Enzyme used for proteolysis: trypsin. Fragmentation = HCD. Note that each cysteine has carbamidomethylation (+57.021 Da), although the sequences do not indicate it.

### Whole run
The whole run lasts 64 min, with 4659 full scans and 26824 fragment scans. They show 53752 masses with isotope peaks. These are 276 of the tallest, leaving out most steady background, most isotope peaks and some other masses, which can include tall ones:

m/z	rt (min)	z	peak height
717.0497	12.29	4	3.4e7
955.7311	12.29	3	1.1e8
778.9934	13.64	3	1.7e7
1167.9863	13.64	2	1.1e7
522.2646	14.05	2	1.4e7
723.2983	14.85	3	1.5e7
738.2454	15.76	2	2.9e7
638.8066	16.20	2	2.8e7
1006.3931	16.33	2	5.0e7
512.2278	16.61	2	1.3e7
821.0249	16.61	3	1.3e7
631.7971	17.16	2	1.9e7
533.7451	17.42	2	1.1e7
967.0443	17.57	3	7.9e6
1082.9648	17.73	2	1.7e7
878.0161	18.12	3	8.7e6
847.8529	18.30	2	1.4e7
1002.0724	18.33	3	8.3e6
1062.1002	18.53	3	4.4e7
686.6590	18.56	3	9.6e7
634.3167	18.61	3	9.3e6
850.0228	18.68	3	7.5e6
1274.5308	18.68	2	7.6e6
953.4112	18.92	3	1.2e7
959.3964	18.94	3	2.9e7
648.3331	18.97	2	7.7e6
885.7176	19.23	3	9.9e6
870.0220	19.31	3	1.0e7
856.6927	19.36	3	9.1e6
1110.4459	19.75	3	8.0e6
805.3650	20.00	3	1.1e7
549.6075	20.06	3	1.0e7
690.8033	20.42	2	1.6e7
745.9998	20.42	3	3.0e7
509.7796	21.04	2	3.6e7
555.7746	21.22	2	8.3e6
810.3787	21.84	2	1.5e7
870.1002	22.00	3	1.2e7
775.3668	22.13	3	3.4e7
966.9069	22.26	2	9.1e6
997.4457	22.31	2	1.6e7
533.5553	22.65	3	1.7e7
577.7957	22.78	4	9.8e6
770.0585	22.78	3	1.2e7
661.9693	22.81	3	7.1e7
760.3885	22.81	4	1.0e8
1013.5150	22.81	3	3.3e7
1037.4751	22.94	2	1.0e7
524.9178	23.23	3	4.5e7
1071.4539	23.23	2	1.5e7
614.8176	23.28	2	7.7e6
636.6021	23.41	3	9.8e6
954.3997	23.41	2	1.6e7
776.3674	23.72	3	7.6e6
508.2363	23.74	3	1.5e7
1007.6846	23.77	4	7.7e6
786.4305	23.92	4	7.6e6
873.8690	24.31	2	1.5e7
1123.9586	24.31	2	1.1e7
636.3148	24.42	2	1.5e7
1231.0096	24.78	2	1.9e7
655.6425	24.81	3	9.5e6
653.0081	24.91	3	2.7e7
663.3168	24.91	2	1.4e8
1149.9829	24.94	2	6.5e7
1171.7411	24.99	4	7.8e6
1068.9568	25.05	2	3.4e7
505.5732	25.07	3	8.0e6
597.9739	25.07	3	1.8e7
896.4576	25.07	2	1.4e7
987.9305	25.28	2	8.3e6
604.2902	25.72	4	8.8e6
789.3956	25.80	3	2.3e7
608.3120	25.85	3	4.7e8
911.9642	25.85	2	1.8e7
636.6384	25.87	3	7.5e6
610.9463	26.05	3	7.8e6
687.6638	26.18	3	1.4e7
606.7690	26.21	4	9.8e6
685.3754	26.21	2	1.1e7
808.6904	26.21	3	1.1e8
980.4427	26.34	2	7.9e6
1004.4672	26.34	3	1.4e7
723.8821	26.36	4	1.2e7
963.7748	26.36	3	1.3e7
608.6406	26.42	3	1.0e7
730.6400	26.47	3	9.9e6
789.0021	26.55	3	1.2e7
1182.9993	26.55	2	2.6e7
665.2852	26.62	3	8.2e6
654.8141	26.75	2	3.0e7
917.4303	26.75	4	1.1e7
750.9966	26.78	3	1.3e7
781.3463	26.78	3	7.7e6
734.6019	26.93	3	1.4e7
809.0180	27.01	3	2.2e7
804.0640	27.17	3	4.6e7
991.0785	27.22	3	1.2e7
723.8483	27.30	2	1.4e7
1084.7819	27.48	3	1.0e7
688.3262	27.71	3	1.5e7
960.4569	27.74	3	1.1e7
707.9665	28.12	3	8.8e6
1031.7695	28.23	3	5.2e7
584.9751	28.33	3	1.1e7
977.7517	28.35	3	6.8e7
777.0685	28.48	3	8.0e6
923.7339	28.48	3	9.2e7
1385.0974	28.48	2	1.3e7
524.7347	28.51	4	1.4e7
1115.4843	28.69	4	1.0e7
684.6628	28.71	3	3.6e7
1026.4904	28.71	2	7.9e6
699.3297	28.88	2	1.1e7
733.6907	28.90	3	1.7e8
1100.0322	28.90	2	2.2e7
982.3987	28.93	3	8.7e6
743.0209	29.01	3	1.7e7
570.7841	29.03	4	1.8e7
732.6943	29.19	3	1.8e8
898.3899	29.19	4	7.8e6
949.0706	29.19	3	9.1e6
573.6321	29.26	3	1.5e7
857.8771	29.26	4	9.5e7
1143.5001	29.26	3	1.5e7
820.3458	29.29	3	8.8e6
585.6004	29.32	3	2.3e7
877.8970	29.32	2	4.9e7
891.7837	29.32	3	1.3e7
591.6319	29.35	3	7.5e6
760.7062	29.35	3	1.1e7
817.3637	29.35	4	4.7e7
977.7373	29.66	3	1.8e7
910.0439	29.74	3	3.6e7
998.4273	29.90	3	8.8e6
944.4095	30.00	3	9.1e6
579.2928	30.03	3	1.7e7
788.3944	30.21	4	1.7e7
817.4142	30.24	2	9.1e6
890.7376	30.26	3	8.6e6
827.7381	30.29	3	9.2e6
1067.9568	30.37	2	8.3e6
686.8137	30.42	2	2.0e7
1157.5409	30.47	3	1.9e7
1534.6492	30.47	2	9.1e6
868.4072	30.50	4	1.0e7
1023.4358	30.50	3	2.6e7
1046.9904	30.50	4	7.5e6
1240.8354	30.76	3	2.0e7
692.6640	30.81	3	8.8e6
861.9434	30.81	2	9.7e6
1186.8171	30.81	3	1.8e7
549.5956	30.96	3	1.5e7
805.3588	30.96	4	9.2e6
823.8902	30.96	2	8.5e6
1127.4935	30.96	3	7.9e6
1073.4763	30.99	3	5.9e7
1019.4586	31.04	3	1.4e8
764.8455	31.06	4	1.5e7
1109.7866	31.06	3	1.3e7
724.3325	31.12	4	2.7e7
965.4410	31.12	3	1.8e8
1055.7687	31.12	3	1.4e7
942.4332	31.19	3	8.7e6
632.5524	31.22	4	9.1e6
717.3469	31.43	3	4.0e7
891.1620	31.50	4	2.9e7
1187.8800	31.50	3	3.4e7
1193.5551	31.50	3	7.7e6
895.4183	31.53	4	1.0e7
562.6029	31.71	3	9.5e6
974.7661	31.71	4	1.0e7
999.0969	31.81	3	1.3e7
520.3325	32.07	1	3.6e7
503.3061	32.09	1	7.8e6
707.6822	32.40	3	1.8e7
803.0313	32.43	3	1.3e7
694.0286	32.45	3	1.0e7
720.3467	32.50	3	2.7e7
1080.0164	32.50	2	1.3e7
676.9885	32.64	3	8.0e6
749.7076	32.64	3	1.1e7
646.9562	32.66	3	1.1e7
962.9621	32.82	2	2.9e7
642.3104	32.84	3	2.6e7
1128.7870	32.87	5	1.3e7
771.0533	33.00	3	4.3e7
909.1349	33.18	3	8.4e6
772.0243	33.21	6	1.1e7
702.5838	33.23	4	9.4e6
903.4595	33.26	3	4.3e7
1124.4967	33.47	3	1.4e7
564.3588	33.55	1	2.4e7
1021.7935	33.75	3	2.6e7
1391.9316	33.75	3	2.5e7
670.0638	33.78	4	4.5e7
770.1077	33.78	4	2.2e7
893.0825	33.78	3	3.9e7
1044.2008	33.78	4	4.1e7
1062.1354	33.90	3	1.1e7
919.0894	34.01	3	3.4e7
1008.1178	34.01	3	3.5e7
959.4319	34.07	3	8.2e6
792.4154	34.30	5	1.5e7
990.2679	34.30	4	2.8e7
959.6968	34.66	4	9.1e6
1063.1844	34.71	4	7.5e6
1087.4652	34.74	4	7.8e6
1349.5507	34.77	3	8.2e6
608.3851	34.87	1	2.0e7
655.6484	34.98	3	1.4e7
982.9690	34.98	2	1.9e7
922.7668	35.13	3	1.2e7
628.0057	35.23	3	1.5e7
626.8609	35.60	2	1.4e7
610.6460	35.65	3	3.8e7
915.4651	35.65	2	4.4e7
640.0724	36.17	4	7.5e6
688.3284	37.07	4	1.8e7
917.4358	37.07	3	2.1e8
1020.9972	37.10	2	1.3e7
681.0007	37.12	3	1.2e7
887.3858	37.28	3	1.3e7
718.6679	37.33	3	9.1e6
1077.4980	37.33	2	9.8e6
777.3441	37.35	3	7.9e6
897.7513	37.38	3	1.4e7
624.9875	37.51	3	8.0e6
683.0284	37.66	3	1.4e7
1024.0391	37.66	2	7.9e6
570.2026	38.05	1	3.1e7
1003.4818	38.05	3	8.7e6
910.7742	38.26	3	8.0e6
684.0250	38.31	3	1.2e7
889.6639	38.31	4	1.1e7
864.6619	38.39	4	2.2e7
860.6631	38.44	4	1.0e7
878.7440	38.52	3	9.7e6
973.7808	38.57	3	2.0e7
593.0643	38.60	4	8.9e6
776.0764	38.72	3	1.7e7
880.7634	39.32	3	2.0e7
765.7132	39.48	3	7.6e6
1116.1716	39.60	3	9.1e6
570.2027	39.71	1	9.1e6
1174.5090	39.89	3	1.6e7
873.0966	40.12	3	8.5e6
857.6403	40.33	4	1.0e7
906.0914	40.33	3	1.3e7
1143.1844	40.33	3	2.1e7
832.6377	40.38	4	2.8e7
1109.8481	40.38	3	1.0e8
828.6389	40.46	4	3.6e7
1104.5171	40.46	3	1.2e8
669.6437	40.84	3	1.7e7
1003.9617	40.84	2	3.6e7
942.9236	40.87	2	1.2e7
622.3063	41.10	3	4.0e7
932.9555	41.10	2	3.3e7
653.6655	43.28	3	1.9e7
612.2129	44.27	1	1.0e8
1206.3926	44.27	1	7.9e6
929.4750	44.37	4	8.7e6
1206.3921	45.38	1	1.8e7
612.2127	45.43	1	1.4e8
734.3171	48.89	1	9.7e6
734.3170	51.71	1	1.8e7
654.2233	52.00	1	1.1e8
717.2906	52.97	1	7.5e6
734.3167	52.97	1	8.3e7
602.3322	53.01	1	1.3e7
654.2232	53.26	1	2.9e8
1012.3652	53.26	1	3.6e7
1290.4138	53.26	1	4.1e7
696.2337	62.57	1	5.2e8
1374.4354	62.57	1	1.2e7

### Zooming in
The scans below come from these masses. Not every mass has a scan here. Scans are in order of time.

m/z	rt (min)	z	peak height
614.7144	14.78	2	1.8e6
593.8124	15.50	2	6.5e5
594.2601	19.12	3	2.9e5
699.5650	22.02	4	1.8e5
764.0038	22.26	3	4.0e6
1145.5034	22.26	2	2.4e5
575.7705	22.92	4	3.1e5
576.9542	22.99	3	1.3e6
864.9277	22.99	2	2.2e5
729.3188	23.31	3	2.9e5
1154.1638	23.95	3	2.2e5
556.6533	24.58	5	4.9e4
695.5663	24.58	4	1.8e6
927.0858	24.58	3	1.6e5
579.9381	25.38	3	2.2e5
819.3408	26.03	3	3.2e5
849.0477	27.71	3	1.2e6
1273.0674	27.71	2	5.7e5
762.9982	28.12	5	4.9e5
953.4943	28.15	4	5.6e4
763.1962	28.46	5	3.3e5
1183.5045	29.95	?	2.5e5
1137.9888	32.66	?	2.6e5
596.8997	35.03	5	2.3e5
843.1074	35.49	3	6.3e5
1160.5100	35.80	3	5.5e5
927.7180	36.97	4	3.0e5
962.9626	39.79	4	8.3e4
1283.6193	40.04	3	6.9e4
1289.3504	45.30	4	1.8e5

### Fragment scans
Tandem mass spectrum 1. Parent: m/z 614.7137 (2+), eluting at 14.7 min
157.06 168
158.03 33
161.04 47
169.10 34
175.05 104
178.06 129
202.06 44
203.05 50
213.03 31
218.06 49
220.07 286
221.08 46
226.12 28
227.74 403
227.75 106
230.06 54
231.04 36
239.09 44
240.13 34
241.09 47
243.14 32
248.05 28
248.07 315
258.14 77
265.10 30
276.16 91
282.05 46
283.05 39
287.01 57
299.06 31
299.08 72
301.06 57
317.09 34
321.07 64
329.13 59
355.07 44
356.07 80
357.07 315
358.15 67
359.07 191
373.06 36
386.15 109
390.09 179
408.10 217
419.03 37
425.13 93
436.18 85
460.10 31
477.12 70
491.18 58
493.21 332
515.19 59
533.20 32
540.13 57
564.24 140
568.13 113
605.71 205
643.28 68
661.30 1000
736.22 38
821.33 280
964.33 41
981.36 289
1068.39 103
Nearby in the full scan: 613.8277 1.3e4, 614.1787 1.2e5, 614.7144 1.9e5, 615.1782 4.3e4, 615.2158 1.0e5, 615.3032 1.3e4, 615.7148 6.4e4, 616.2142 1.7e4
Annotation:
- 276.16: y2+ +EK
- 436.18: y3+ +C
- 493.21: y4+ +G
- 564.24: y5+ +A
- 661.30: y6+ +P
- 821.33: y7+ +C
- 981.36: y8+ +C
- 491.18: y8++
- 1068.39: y9+ +S
- 248.07: b2+ +CS
- 408.10: b3+ +C
- 568.13: b4+ +C
- 736.22: b6+ +PA
- 258.14: y2-H2O+
- 643.28: y6-H2O+
- 964.33: y8-NH3+
- 230.06: b2-H2O+
- 390.09: b3-H2O+
- 220.07: a2+
- 540.13: a4+
- 605.71: p-H2O++
- 169.10: internal PA
- 218.06: internal GC
- 226.12: internal PAG
- 321.07: internal CC
- 329.13: internal CPA
- 386.15: internal CPAG
- 515.19: internal PAGCE
Sequence: CSCCPAGCEK [99%]

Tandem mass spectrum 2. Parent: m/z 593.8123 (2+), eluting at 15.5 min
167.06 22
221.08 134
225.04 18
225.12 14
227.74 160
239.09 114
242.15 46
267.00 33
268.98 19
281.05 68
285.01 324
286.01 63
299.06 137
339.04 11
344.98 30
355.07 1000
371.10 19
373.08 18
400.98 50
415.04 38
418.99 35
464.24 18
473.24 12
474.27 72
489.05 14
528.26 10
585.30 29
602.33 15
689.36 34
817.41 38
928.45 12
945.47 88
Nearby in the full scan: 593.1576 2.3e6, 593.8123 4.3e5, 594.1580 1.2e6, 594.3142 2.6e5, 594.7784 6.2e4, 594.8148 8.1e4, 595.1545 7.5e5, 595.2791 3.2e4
Annotation:
- 474.27: y4+
- 602.33: y5+ +Q
- 689.36: y6+ +S
- 817.41: y7+ +Q
- 945.47: y8+ +Q
- 473.24: y8++
- 242.15: b2+ +LQ
- 585.30: b5+ +QQS
- 928.45: y8-NH3+
- 464.24: y8-H2O++
- 528.26: y9-H2O++
- 225.12: b2-NH3+
Sequence: LQQQSQPTTR [90%]

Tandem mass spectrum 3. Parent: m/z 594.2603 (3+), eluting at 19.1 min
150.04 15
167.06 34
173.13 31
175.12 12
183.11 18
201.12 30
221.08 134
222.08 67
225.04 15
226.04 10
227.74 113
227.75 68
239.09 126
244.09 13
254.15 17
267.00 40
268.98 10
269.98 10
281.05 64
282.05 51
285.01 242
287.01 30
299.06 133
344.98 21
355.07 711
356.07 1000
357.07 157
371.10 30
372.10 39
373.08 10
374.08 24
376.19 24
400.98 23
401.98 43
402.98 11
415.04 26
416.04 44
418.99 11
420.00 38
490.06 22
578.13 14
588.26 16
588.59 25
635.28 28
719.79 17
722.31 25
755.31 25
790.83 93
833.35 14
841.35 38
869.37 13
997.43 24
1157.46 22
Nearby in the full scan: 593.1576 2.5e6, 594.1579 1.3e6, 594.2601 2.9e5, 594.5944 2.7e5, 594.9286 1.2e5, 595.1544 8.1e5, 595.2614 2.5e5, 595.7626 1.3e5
Annotation:
- 175.12: y1+ +R
- 376.19: y3+ +SN
- 635.28: y6+ +GSD
- 722.31: y7+ +S
- 869.37: y8+ +F
- 997.43: y10+ +GA
- 1157.46: y11+ +C
- 719.79: y14++ +SGH
- 755.31: y15++ +A
- 790.83: y16++ +A
- 201.12: b2+ +VT
- 183.11: b2-H2O+
- 254.15: b3-H2O+
- 173.13: a2+
- 588.26: p-H2O+++
- 588.59: p-H2O+++ iso1
Sequence: VTAASGHCGAFSGSDSNR [90%]

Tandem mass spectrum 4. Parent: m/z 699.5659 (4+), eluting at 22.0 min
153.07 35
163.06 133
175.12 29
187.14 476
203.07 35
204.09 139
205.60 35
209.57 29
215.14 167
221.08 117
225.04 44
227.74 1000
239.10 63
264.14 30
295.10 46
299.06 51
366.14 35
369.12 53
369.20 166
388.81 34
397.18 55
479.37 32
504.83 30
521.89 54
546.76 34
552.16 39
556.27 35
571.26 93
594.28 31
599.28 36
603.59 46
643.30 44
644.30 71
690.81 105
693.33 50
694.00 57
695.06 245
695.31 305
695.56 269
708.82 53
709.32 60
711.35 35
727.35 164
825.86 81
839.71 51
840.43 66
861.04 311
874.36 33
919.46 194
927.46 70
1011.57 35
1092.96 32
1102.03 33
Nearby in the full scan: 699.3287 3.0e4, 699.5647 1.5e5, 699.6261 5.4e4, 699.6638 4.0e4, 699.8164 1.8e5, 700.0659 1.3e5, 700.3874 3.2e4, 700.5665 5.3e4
Annotation:
- 175.12: y1+ +R
- 369.20: y3+ +HG
- 571.26: y5+ +SD
- 727.35: y7+ +GV
- 840.43: y8+ +L
- 927.46: y9+ +S
- 644.30: y13++
- 708.82: y14++ +E
- 521.89: y15+++ +M[+15.9949]
- 825.86: y16++ +S
- 603.59: y18+++ +GT
- 1092.96: y22++
- 861.04: y26+++
- 215.14: b2+ +TI
- 709.32: y7-H2O+
- 187.14: a2+
- 695.06: p-H2O++++
- 695.31: p-NH3++++
- 203.07: internal SD
- 397.18: internal TSAH
- 695.56: p-NH3++++ iso1
Sequence: TITSAHSTSTGTSM[+15.9949]ESDSASLGVSDHGR [90%]

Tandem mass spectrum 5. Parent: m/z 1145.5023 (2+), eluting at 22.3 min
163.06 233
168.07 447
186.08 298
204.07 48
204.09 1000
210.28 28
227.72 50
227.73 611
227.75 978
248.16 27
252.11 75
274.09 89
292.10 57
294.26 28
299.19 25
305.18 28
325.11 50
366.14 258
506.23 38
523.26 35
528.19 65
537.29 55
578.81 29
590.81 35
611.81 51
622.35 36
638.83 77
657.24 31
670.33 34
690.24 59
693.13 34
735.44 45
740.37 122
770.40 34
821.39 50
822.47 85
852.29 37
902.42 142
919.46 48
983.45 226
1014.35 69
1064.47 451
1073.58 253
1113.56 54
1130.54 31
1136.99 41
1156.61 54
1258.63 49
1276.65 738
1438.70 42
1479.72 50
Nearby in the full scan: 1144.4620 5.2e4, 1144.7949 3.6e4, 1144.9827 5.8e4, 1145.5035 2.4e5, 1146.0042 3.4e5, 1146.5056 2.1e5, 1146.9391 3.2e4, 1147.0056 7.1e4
Annotation:
- 248.16: y2+ +TK
- 305.18: y3+ +G
- 622.35: y6+ +AFV
- 735.44: y7+ +L
- 822.47: y8+ +S
- 252.11: b2+ +NH
- 523.26: b5+ +SLA
- 670.33: b6+ +F
- 506.23: b5-NH3+
- 168.07: oxonium HexNAc-2H2O
- 186.08: oxonium HexNAc-H2O
- 204.09: oxonium HexNAc
- 366.14: oxonium HexHexNAc
- 528.19: oxonium Hex2HexNAc
- 537.29: Y0++
- 638.83: Y1++
- 740.37: Y2++
- 821.39: Y3++
- 902.42: Y4++
- 983.45: Y5++
- 1073.58: Y0+
- 1276.65: Y1+
- 1479.72: Y2+
Sequence: NHSLAFVGTK, glycosylated (about 1216 Da of glycan, composition uncertain) [90%]

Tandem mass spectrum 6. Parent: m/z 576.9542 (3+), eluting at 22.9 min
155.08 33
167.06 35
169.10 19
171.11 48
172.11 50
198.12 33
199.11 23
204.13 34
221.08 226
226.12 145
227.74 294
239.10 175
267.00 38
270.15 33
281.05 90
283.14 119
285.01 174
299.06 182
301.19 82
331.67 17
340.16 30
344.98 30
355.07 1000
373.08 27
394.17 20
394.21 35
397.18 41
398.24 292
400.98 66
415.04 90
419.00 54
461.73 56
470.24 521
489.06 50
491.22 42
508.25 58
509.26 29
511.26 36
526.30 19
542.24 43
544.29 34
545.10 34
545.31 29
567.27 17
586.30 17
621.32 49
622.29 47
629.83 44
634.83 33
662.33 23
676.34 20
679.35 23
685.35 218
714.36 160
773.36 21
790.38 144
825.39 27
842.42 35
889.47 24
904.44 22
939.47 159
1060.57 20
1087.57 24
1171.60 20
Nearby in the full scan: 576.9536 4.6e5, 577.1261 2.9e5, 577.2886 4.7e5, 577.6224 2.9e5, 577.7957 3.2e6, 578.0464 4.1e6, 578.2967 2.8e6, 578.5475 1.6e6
Annotation:
- 204.13: y2+ +GK
- 301.19: y3+ +P
- 398.24: y4+ +P
- 526.30: y5+ +Q
- 714.36: y7+ +GM
- 842.42: y8+ +Q
- 939.47: y9+ +P
- 470.24: y9++
- 169.10: b2+ +PA
- 394.21: b4+ +PQ
- 508.25: b6+ +GG
- 662.33: b8+ +PG
- 790.38: b9+ +Q
- 825.39: y8-NH3+
- 461.73: y9-NH3++
- 491.22: b6-NH3+
- 773.36: b9-NH3+
- 283.14: internal PQG
- 542.24: internal PQGMQ
Sequence: PAPQGGPGQPQGMQPPGK [99%]

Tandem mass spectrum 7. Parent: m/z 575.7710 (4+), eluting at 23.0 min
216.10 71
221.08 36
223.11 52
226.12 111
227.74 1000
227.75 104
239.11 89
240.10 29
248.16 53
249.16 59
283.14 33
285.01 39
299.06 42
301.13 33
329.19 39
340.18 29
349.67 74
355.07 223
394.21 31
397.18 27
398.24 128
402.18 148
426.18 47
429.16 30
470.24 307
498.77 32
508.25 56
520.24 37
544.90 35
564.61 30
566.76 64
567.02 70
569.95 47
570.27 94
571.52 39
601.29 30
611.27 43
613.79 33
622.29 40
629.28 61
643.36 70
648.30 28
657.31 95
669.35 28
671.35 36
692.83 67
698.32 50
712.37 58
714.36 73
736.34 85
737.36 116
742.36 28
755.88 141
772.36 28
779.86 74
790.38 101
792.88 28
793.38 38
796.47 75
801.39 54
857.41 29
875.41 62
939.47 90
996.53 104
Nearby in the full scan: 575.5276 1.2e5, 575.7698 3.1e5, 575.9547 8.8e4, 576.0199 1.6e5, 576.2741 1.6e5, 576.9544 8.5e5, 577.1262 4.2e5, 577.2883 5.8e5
Annotation:
- 248.16: y2+ +TK
- 613.79: y11++
- 657.31: y12++ +S
- 692.83: y13++ +A
- 736.34: y14++ +S
- 779.86: y15++ +S
- 520.24: y15+++
- 629.28: b6+
- 742.36: b7+ +L
- 648.30: y12-H2O++
- 611.27: b6-H2O+
- 601.29: a6+
- 714.36: a7+
- 571.52: p-NH3++++
Sequence: LPSEDSLSSASTSHSENSVHTK [90%]

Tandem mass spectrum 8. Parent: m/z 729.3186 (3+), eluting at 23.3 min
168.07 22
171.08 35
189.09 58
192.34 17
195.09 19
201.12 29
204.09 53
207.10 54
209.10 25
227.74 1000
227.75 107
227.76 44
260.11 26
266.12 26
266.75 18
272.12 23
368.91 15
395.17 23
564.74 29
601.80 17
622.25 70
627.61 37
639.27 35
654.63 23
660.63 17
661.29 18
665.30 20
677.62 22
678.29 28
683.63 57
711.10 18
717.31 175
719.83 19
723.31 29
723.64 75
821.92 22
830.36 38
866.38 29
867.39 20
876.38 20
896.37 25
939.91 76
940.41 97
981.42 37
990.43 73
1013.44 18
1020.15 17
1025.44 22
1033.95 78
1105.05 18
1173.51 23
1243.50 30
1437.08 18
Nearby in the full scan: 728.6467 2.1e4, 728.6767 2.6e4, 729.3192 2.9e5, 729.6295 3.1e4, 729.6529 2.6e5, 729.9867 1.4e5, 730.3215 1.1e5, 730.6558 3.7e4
Annotation:
- 207.10: y2+ +ST
- 830.36: y8+
- 1173.51: y11+ +DDI
- 260.11: b2+ +VC
- 639.27: b5+ +NQH
- 1013.44: b9+
- 564.74: b10++ +D
- 1243.50: b11+ +D
- 622.25: b11++
- 939.91: b17++
- 990.43: b18++ +T
- 1033.95: b19++ +S
- 189.09: y2-H2O+
- 896.37: b8-H2O+
- 981.42: b18-H2O++
- 1025.44: b19-NH3++
- 723.31: p-H2O+++
- 723.64: p-NH3+++
- 266.12: internal GHA
- 395.17: internal EGHA
- 940.41: b17++ iso1
Sequence: VCNQHSSTVDDIEGHAQTST [90%]

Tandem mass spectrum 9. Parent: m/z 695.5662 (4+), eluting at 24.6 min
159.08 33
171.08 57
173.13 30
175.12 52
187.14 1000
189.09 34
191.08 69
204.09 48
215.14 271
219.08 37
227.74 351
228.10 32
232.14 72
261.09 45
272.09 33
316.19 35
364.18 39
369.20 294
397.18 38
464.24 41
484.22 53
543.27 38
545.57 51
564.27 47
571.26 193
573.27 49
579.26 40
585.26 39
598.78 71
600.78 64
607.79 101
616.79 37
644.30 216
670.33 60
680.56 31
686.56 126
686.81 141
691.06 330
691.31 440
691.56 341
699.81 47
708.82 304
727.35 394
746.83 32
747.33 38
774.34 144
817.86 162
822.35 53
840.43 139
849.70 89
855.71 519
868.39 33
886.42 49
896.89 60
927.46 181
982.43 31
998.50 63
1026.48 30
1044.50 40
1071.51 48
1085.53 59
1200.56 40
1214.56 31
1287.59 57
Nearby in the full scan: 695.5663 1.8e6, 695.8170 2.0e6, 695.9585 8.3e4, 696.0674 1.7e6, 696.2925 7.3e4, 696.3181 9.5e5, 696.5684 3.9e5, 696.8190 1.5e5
Compared with scan 4, the neutral mass is about 16.00 Da lighter. Recurring here: scan 4's y1+, y3+, y5+, y7+, y8+, y9+, y13++ and y14++. Moved by the same mass, divided by the ion's charge: scan 4's y16++ to 817.86, y26+++ to 855.71.
Annotation:
- 175.12: y1+ +R
- 232.14: y2+ +G
- 369.20: y3+ +H
- 484.22: y4+ +D
- 571.26: y5+ +S
- 670.33: y6+ +V
- 727.35: y7+ +G
- 364.18: y7++
- 840.43: y8+ +L
- 927.46: y9+ +S
- 464.24: y9++
- 998.50: y10+ +A
- 1085.53: y11+ +S
- 543.27: y11++
- 1200.56: y12+ +D
- 600.78: y12++
- 1287.59: y13+ +S
- 644.30: y13++
- 708.82: y14++ +E
- 774.34: y15++ +M
- 817.86: y16++ +S
- 545.57: y16+++
- 579.26: y17+++ +T
- 896.89: y18++ +G
- 855.71: y26+++
- 215.14: b2+ +TI
- 316.19: b3+ +T
- 886.42: b9+
- 573.27: b12++ +TGT
- 616.79: b13++ +S
- 746.83: b15++ +ME
- 699.81: y14-H2O++
- 1026.48: b11-H2O+
- 564.27: b12-H2O++
- 1214.56: b13-H2O+
- 607.79: b13-H2O++
- 187.14: a2+
- 691.06: p-H2O++++
- 691.31: p-NH3++++
- 159.08: internal SA
- 171.08: internal TS-H2O
- 189.09: internal TS
- 191.08: internal SM-CO
- 219.08: internal SM
- 261.09: internal ME
- 397.18: internal TSAH
- 691.56: p-NH3++++ iso1
- 747.33: b15++ iso1
Sequence: TITSAHSTSTGTSMESDSASLGVSDHGR [99%]

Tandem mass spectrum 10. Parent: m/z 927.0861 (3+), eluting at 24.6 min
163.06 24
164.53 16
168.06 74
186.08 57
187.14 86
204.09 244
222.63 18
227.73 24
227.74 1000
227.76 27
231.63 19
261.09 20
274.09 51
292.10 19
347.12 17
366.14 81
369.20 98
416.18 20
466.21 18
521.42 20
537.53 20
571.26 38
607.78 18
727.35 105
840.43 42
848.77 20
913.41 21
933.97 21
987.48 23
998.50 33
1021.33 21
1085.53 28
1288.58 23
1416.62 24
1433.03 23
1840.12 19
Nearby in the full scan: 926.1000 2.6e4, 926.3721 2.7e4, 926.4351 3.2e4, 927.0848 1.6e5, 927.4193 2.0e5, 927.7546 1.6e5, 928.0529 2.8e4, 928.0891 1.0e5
The same neutral mass as scan 9, in a different charge state and at about the same time. The peaks in common include scan 9's y3+, y5+, y7+, y8+, y10+ and y11+.
Annotation:
- 369.20: y3+ +HGR
- 571.26: y5+ +SD
- 727.35: y7+ +GV
- 840.43: y8+ +L
- 998.50: y10+ +AS
- 1085.53: y11+ +S
- 1416.62: y14+ +ESD
- 987.48: b10+
- 466.21: y4-H2O+
- 607.78: b13-H2O++
- 187.14: a2+
Sequence: TITSAHSTSTGTSMESDSASLGVSDHGR [90%]

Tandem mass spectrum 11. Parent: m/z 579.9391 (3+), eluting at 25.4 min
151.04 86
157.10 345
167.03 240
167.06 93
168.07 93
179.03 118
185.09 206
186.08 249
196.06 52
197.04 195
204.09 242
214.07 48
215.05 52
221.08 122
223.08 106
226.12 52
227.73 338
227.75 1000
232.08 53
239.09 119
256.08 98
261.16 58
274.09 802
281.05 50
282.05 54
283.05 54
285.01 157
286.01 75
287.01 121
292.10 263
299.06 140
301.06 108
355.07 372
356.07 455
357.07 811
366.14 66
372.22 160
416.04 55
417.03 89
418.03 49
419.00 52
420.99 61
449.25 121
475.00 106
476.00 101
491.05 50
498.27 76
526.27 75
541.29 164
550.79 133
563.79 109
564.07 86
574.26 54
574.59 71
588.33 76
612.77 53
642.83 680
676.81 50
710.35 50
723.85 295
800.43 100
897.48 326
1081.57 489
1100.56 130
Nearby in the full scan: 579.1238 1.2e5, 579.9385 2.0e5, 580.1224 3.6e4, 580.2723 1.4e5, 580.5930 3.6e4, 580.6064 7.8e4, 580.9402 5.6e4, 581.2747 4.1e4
Annotation: no ion series assigned
Sequence: unidentified

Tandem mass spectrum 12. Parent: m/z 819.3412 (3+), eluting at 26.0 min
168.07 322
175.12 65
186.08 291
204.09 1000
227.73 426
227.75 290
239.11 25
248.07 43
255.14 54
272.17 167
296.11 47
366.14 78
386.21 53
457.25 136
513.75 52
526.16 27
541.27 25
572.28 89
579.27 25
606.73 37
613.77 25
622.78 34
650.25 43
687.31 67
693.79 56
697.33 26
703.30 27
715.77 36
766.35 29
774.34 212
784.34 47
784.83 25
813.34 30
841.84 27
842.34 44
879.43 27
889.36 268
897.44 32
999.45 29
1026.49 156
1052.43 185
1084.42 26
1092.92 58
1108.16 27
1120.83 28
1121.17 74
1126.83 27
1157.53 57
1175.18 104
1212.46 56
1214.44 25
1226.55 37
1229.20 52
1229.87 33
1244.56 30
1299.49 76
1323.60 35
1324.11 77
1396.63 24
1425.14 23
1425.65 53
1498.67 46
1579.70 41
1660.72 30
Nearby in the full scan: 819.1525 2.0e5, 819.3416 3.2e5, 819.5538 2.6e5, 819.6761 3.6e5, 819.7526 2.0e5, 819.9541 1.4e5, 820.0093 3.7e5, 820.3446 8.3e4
Annotation:
- 175.12: y1+ +R
- 272.17: y2+ +P
- 386.21: y3+ +N
- 457.25: y4+ +A
- 572.28: y5+ +D
- 687.31: y6+ +D
- 774.34: y7+ +S
- 889.36: y8+ +D
- 1052.43: y9+ +Y
- 1212.46: y10+ +C
- 606.73: y10++
- 1299.49: y11+ +S
- 650.25: y11++
- 715.77: y12++ +M
- 697.33: b7+
- 897.44: b9+ +SL
- 1026.49: b10+ +E
- 513.75: b10++
- 1157.53: b11+ +M
- 579.27: b11++
- 1244.56: b12+ +S
- 622.78: b12++
- 841.84: b15++ +CYD
- 1092.92: b20++
- 255.14: y2-NH3+
- 766.35: b8-H2O+
- 879.43: b9-H2O+
- 1226.55: b12-H2O+
- 613.77: b12-H2O++
- 693.79: b13-H2O++
- 813.34: p-H2O+++
- 239.11: internal TH
- 248.07: internal SC
- 526.16: internal SCYD
- 842.34: b15++ iso1
Sequence: GSQVTHSSLEMSCYDSDDANPR [99%]

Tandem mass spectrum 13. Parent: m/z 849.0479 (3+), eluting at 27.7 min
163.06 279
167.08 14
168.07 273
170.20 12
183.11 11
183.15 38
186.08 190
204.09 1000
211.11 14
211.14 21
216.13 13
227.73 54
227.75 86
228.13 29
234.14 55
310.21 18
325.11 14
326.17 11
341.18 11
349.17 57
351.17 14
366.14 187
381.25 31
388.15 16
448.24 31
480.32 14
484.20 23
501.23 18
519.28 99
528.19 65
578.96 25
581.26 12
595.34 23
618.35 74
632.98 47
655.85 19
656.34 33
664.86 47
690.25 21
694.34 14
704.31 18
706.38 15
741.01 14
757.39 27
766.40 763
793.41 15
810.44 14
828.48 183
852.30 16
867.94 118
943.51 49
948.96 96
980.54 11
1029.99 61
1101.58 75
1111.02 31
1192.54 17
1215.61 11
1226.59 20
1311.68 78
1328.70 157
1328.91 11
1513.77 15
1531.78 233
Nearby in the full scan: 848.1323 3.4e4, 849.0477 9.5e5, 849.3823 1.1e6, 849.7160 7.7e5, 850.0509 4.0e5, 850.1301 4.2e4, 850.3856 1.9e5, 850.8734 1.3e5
Annotation:
- 234.14: y2+ +SK
- 349.17: y3+ +D
- 448.24: y4+ +V
- 519.28: y5+ +A
- 618.35: y6+ +V
- 828.48: y8+ +PI
- 943.51: y9+ +D
- 1101.58: y11+ +GT
- 1215.61: y12+ +N
- 228.13: b2+ +LN
- 501.23: b5+ +GTD
- 810.44: b8+ +PIV
- 980.54: b10+ +AV
- 216.13: y2-H2O+
- 211.11: b2-NH3+
- 484.20: b5-NH3+
- 581.26: b6-NH3+
- 694.34: b7-NH3+
- 793.41: b8-NH3+
- 168.07: oxonium HexNAc-2H2O
- 186.08: oxonium HexNAc-H2O
- 204.09: oxonium HexNAc
- 366.14: oxonium HexHexNAc
- 528.19: oxonium Hex2HexNAc
- 578.96: Y2+++
- 632.98: Y3+++
- 664.86: Y0++
- 741.01: Y5+++
- 766.40: Y1++
- 867.94: Y2++
- 948.96: Y3++
- 1029.99: Y4++
- 1111.02: Y5++
- 1328.70: Y0+
- 1531.78: Y1+
- 183.15: internal PI-CO
- 211.14: internal PI
- 310.21: internal PIV
- 326.17: internal DPI
- 381.25: internal PIVA
- 388.15: internal NGTD
- 480.32: internal PIVAV
- 595.34: internal PIVAVD
Sequence: LN[+1216.4229]GTDPIVAVDSK [90%]

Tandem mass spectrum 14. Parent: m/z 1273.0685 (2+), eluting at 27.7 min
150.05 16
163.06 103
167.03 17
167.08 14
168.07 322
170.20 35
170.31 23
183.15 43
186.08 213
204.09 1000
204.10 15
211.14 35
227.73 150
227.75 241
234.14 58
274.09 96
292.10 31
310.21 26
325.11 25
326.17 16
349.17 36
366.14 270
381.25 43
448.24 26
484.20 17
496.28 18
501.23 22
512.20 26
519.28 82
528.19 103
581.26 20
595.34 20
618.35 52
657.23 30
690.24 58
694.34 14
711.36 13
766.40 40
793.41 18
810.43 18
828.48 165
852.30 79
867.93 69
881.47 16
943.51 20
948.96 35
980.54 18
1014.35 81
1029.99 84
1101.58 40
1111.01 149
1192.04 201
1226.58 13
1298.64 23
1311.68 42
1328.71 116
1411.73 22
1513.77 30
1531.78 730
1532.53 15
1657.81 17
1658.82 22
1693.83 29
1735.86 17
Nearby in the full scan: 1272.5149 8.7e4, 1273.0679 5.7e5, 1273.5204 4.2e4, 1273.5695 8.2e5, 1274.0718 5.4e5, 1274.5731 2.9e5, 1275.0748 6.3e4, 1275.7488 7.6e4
Annotation:
- 234.14: y2+ +SK
- 349.17: y3+ +D
- 448.24: y4+ +V
- 519.28: y5+ +A
- 618.35: y6+ +V
- 828.48: y8+ +PI
- 943.51: y9+ +D
- 1101.58: y11+ +GT
- 501.23: b5+
- 711.36: b7+ +PI
- 810.43: b8+ +V
- 881.47: b9+ +A
- 980.54: b10+ +V
- 484.20: b5-NH3+
- 581.26: b6-NH3+
- 694.34: b7-NH3+
- 793.41: b8-NH3+
- 168.07: oxonium HexNAc-2H2O
- 186.08: oxonium HexNAc-H2O
- 204.09: oxonium HexNAc
- 366.14: oxonium HexHexNAc
- 528.19: oxonium Hex2HexNAc
- 766.40: Y1++
- 867.93: Y2++
- 948.96: Y3++
- 1029.99: Y4++
- 1111.01: Y5++
- 1328.71: Y0+
- 1531.78: Y1+
- 183.15: internal PI-CO
- 211.14: internal PI
- 310.21: internal PIV
- 326.17: internal DPI
- 381.25: internal PIVA
- 595.34: internal PIVAVD
Sequence: LNGTDPIVAVDSK carrying about 1216 Da of N-glycan of unsettled composition [90%]

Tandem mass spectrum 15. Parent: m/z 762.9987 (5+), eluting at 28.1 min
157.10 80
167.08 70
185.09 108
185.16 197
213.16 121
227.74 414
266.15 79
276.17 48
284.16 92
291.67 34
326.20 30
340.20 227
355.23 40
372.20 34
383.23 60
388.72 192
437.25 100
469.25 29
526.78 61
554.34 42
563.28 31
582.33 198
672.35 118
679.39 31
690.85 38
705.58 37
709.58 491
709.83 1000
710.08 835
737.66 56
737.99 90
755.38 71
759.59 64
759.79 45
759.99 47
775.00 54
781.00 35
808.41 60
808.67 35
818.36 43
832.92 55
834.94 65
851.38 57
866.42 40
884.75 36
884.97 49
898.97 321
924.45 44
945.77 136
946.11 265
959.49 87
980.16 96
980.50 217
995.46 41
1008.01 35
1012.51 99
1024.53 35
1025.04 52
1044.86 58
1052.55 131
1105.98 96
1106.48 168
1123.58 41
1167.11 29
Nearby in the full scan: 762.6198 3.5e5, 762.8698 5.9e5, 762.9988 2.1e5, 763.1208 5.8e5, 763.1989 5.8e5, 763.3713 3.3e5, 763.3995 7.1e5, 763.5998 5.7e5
Annotation:
- 755.38: y7+
- 1052.55: y10+ +PSI
- 526.78: y10++
- 1123.58: y11+ +A
- 690.85: y13++ +QE
- 832.92: y16++ +GQV
- 959.49: y19++ +PGV
- 1008.01: y20++ +P
- 672.35: y20+++
- 980.16: y28+++
- 1012.51: y29+++ +P
- 1044.86: y30+++ +P
- 372.20: b3+ +TNR
- 469.25: b4+ +P
- 582.33: b5+ +L
- 291.67: b5++
- 679.39: b6+ +P
- 340.20: b6++
- 388.72: b7++ +P
- 437.25: b8++ +P
- 834.94: b15++
- 898.97: b16++ +Q
- 1024.53: b19++ +PPG
- 554.34: a5+
- 759.59: p-NH3^5
- 759.79: p-NH3^5 iso1
- 759.99: p-NH3^5 iso2
- 980.50: y28+++ iso1
- 1025.04: b19++ iso1
Sequence: TNRPLPPPPSQRPTEQPPGVGQVQEAPSIGVNNSHK [90%]

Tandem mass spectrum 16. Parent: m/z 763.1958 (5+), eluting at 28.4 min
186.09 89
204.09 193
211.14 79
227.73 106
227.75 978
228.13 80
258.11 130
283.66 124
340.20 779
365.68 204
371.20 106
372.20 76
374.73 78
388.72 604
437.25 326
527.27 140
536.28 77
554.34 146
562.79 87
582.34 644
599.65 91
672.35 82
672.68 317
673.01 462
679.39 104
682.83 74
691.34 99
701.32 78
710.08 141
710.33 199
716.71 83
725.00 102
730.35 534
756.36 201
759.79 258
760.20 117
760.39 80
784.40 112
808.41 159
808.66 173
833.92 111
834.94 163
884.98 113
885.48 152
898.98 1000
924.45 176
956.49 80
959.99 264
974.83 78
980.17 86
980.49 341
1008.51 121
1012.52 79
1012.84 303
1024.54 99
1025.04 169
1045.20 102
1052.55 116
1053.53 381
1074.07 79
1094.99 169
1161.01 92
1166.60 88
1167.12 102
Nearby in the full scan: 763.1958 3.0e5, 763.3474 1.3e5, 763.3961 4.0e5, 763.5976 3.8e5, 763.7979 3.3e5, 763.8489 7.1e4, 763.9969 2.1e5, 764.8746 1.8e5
Against scan 15, this peptide measures about 0.99 Da heavier. Shared peaks include scan 15's b5+, b6+, b6++, b7++, b8++, b15++, b16++ and b19++. Moved by the same mass, divided by the ion's charge: that scan's y7+ to 756.36, y10+ to 1053.53, y10++ to 527.27, y13++ to 691.34, y19++ to 959.99.
Annotation:
- 371.20: y3+ +SHK
- 756.36: y7+
- 956.49: y9+ +SI
- 1053.53: y10+ +P
- 527.27: y10++
- 562.79: y11++ +A
- 691.34: y13++ +QE
- 959.99: y19++
- 1008.51: y20++ +P
- 672.68: y20+++
- 980.49: y28+++
- 1012.84: y29+++ +P
- 1045.20: y30+++ +P
- 372.20: b3+ +TNR
- 582.34: b5+ +PL
- 679.39: b6+ +P
- 340.20: b6++
- 388.72: b7++ +P
- 437.25: b8++ +P
- 834.94: b15++
- 898.98: b16++ +Q
- 599.65: b16+++
- 1024.54: b19++ +PPG
- 1074.07: b20++ +V
- 1166.60: b22++ +GQ
- 682.83: y13-NH3++
- 554.34: a5+
- 759.79: p-NH3^5
- 186.09: internal GQ
- 211.14: internal PL
- 228.13: internal QV
- 258.11: internal EQ
- 536.28: internal PPGVGQ
- 673.01: y20+++ iso1
- 1025.04: b19++ iso1
Sequence: TNRPLPPPPSQRPTEQPPGVGQVQEAPSIGVNN[+0.9840]SHK [55%]; alternatively TNRPLPPPPSQRPTEQPPGVGQVQEAPSIGVN[+0.9840]NSHK [30%]
The site of the modification is ambiguous.

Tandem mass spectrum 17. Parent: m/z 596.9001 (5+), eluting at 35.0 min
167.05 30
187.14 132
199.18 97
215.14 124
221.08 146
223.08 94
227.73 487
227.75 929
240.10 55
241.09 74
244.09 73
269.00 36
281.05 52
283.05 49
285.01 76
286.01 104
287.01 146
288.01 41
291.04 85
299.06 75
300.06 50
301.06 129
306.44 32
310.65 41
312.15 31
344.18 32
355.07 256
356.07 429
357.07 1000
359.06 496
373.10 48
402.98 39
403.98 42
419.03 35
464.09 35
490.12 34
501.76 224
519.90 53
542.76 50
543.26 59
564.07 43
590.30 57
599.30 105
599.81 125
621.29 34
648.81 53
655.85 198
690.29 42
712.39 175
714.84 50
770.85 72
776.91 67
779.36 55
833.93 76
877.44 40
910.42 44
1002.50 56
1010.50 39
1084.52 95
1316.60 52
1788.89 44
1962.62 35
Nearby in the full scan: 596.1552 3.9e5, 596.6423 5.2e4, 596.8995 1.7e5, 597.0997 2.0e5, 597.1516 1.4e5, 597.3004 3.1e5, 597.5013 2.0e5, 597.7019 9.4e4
Annotation:
- 1084.52: y9+
- 542.76: y9++
- 599.30: y10++ +I
- 655.85: y11++ +I
- 712.39: y12++ +I
- 776.91: y13++ +E
- 833.93: y14++ +N
- 877.44: y15++ +S
- 714.84: b14++
- 779.36: b15++ +E
- 590.30: y10-H2O++
- 621.29: b6-NH3+
- 310.65: b6-H2O++
- 910.42: b9-NH3+
- 648.81: b13-H2O++
- 770.85: b15-NH3++
- 543.26: y9++ iso1
- 599.81: y10++ iso1
Sequence: QFAGPHFAAVNSSNEIIITDFHNHSVK [90%]

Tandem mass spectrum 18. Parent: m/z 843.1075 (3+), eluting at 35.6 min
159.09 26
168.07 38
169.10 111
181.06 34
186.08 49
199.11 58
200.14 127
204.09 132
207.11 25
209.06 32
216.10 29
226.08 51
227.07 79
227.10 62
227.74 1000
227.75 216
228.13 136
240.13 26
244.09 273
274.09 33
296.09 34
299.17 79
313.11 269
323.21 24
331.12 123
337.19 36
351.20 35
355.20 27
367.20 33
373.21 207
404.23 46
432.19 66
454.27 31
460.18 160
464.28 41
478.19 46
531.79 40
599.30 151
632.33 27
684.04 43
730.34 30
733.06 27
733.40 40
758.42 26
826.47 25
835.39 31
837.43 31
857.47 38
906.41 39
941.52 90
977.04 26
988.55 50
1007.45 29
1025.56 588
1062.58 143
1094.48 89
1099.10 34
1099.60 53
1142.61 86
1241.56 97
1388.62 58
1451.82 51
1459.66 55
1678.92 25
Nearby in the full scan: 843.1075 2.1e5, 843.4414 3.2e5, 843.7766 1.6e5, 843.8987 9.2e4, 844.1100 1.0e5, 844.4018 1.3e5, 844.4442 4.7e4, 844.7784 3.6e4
Annotation:
- 373.21: y3+ +PEK
- 599.30: y5+ +PE
- 1062.58: y10+
- 531.79: y10++
- 758.42: y14++
- 857.47: y16++ +PT
- 941.52: y18++ +PA
- 977.04: y19++ +A
- 1025.56: y20++ +P
- 1099.10: y21++ +F
- 733.06: y21+++
- 1142.61: y22++ +S
- 244.09: b2+ +DQ
- 331.12: b3+ +S
- 478.19: b4+ +F
- 355.20: y3-H2O+
- 226.08: b2-H2O+
- 227.07: b2-NH3+
- 313.11: b3-H2O+
- 460.18: b4-H2O+
- 216.10: a2+
- 837.43: p-NH3+++
- 169.10: internal PA
- 199.11: internal PT
- 227.10: internal PE
- 240.13: internal APA
- 337.19: internal PAPA
- 351.20: internal PGPV
- 367.20: internal PAPT
- 454.27: internal PLKD
- 464.28: internal PGPVI
- 733.40: y21+++ iso1
- 1099.60: y21++ iso1
Sequence: DQSFPAPAPTPLKDPGPVIPEPEK [90%]
Probably mixed in: NIAFFSTNCVEGTAR (2+), giving b2+ 228.13, b3+ 299.17, y4+ 404.23, y6+ 632.33, y8+ 906.41, y9+ 1007.45, y10+ 1094.48, y11+ 1241.56, y12+ 1388.62, y13+ 1459.66

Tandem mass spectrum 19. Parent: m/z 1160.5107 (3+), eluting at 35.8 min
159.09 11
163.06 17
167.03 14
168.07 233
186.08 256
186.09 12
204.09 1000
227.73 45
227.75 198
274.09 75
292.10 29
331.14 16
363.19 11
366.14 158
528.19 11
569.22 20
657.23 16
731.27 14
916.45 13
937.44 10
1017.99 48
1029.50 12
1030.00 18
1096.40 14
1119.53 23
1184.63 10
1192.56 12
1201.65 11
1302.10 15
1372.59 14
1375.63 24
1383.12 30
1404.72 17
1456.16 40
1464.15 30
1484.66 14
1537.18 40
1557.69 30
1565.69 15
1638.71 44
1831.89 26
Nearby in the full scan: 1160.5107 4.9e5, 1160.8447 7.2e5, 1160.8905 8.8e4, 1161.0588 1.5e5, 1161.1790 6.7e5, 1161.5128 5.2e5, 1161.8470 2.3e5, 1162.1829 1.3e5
Annotation: no ion series assigned
Sequence: none found

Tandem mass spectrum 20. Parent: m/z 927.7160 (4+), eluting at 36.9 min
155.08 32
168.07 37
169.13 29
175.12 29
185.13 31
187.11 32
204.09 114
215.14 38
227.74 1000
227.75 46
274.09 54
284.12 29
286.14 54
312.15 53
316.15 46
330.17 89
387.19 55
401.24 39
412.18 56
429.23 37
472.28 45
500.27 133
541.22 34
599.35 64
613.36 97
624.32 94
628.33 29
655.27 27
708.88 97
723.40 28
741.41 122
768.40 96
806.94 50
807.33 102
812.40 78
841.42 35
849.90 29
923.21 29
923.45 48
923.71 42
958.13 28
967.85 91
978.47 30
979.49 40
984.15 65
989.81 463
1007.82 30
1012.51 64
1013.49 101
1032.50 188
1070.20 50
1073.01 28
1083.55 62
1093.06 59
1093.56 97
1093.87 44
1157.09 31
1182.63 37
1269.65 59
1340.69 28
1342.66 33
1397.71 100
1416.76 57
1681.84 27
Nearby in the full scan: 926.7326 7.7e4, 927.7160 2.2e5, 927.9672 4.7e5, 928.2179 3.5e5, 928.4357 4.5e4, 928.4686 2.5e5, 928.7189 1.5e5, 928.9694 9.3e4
Annotation:
- 175.12: y1+ +R
- 624.32: y5+
- 812.40: y7+ +ST
- 1012.51: y9+ +SI
- 1083.55: y10+ +A
- 1182.63: y11+ +V
- 1269.65: y12+ +S
- 1340.69: y13+ +A
- 1397.71: y14+ +G
- 1681.84: y16+ +FH
- 841.42: y16++
- 979.49: y18++ +YI
- 1093.06: y21++ +GAV
- 1157.09: y22++ +Q
- 1342.66: y25++ +QEN
- 989.81: y28+++ +PGE
- 1013.49: y29+++ +A
- 1032.50: y30+++ +G
- 1070.20: y31+++ +I
- 1093.87: y32+++ +A
- 215.14: b2+ +LT
- 330.17: b3+ +D
- 429.23: b4+ +V
- 500.27: b5+ +A
- 613.36: b6+ +I
- 741.41: b8+ +GA
- 312.15: b3-H2O+
- 723.40: b8-H2O+
- 401.24: a4+
- 472.28: a5+
- 923.21: p-H2O++++
- 923.45: p-NH3++++
- 155.08: internal PG
- 185.13: internal AI
- 187.11: internal SV
- 284.12: internal PGE
- 286.14: internal DVA
- 316.15: internal TDV
- 387.19: internal TDVA
- 412.18: internal PGEQ
- 541.22: internal PGEQE
- 655.27: internal PGEQEN
- 1093.56: y21++ iso1
Sequence: LTDVAIGAPGEQENQGAVYIFHGASVASISTPHSQR [99%]

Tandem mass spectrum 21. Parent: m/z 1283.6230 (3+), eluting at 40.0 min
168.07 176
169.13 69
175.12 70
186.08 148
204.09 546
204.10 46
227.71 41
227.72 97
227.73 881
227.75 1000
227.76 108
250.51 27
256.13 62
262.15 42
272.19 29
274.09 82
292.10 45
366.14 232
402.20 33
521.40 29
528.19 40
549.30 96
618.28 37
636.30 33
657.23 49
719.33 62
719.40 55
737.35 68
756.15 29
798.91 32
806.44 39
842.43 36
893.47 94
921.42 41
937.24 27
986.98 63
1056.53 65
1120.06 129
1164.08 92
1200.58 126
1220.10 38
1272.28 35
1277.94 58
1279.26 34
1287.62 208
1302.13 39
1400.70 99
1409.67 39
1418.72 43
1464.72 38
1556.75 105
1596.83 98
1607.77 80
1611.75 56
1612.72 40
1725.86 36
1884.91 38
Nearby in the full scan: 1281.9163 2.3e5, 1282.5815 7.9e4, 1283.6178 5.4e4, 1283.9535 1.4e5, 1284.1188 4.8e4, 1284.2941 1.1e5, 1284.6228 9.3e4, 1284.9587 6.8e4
Annotation:
- 175.12: y1+ +R
- 262.15: y2+ +S
- 549.30: y5+ +SSL
- 719.40: y7+ +GI
- 806.44: y8+ +S
- 893.47: y9+ +S
- 1056.53: y10+ +Y
- 1200.58: y12+ +GS
- 1287.62: y13+ +S
- 1400.70: y14+ +L
- 1596.83: y16+ +PV
- 798.91: y16++
- 842.43: y17++ +S
- 1884.91: y19+ +SN
- 1120.06: y23++
- 1302.13: y26++ +YNS
- 1464.72: y29++ +PVE
- 1556.75: y31++ +PS
- 402.20: b4+
- 636.30: b6+ +SF
- 737.35: b7+ +T
- 921.42: b9+ +PS
- 1409.67: b13+
- 256.13: b3-H2O+
- 618.28: b6-H2O+
- 719.33: b7-H2O+
- 1277.94: p-NH3+++
Sequence: SSVQSFTPSPVEYNSPGLSSNSPVLSGSYSSGISSLSR [99%]

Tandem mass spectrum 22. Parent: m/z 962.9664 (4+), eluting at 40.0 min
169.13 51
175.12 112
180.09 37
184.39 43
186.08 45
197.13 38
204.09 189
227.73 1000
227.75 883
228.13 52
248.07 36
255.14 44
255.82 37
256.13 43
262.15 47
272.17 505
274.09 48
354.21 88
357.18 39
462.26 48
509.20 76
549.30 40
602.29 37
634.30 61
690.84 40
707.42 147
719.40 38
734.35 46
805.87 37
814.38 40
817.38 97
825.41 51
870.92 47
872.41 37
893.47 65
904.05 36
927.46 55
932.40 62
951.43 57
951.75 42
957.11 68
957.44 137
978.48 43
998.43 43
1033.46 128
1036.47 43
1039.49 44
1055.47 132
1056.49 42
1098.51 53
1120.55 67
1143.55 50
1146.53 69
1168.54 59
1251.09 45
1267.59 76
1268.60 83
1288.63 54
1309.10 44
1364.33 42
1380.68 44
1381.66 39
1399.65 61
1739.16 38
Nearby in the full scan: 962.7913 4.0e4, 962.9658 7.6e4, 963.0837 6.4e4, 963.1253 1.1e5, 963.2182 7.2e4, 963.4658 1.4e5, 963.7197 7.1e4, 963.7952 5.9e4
Same neutral mass as scan 21, at another charge and at about the same time. Recurring here: that scan's y1+, y2+, y5+, y7+ and y9+.
Annotation:
- 175.12: y1+ +R
- 262.15: y2+ +S
- 462.26: y4+ +SL
- 549.30: y5+ +S
- 719.40: y7+ +GI
- 893.47: y9+ +SS
- 1143.55: y11+ +SY
- 1039.49: y10-NH3+
- 256.13: b3-H2O+
- 817.38: b8-NH3+
Sequence: SSVQSFTPSPVEYNSPGLSSNSPVLSGSYSSGISSLSR [60%]

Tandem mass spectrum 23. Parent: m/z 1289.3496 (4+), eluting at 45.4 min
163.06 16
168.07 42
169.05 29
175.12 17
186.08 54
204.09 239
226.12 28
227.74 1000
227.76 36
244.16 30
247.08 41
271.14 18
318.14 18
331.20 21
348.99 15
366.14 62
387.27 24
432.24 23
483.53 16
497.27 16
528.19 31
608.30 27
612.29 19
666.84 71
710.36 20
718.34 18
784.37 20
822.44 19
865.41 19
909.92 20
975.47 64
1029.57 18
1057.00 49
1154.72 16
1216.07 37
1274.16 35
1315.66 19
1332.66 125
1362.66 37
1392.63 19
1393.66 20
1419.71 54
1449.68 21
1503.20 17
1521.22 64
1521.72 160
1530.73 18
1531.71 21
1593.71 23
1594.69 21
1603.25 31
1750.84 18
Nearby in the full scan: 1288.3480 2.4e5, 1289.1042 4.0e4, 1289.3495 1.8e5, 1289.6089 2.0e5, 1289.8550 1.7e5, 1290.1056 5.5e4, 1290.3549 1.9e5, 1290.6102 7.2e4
Annotation: no ion series assigned
Sequence: no reliable match

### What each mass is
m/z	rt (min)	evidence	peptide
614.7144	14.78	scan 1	CSCCPAGCEK
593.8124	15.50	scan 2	LQQQSQPTTR
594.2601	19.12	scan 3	VTAASGHCGAFSGSDSNR
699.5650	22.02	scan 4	TITSAHSTSTGTSM[+15.9949]ESDSASLGVSDHGR
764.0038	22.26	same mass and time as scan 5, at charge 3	NHSLAFVGTK plus an N-glycan near 1216 Da; its composition is open
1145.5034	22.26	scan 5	NHSLAFVGTK, glycosylated (about 1216 Da of glycan, composition uncertain)
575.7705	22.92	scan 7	LPSEDSLSSASTSHSENSVHTK
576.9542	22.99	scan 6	PAPQGGPGQPQGMQPPGK
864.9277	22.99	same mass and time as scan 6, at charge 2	PAPQGGPGQPQGMQPPGK
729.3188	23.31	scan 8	VCNQHSSTVDDIEGHAQTST
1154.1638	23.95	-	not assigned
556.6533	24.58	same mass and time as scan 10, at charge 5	TITSAHSTSTGTSMESDSASLGVSDHGR
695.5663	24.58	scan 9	TITSAHSTSTGTSMESDSASLGVSDHGR
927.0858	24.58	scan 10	TITSAHSTSTGTSMESDSASLGVSDHGR
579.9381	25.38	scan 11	not assigned
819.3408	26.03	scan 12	GSQVTHSSLEMSCYDSDDANPR
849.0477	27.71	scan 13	LN[+1216.4229]GTDPIVAVDSK
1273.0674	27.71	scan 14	LNGTDPIVAVDSK carrying about 1216 Da of N-glycan of unsettled composition
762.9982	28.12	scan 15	TNRPLPPPPSQRPTEQPPGVGQVQEAPSIGVNNSHK
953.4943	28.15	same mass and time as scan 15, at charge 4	TNRPLPPPPSQRPTEQPPGVGQVQEAPSIGVNNSHK
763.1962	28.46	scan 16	TNRPLPPPPSQRPTEQPPGVGQVQEAPSIGVNN[+0.9840]SHK (site uncertain)
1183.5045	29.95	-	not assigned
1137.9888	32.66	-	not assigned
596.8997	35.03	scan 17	QFAGPHFAAVNSSNEIIITDFHNHSVK
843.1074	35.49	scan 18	DQSFPAPAPTPLKDPGPVIPEPEK
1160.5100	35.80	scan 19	not assigned
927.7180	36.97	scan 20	LTDVAIGAPGEQENQGAVYIFHGASVASISTPHSQR
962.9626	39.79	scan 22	SSVQSFTPSPVEYNSPGLSSNSPVLSGSYSSGISSLSR (uncertain)
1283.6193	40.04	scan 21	SSVQSFTPSPVEYNSPGLSSNSPVLSGSYSSGISSLSR
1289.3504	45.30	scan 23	not assigned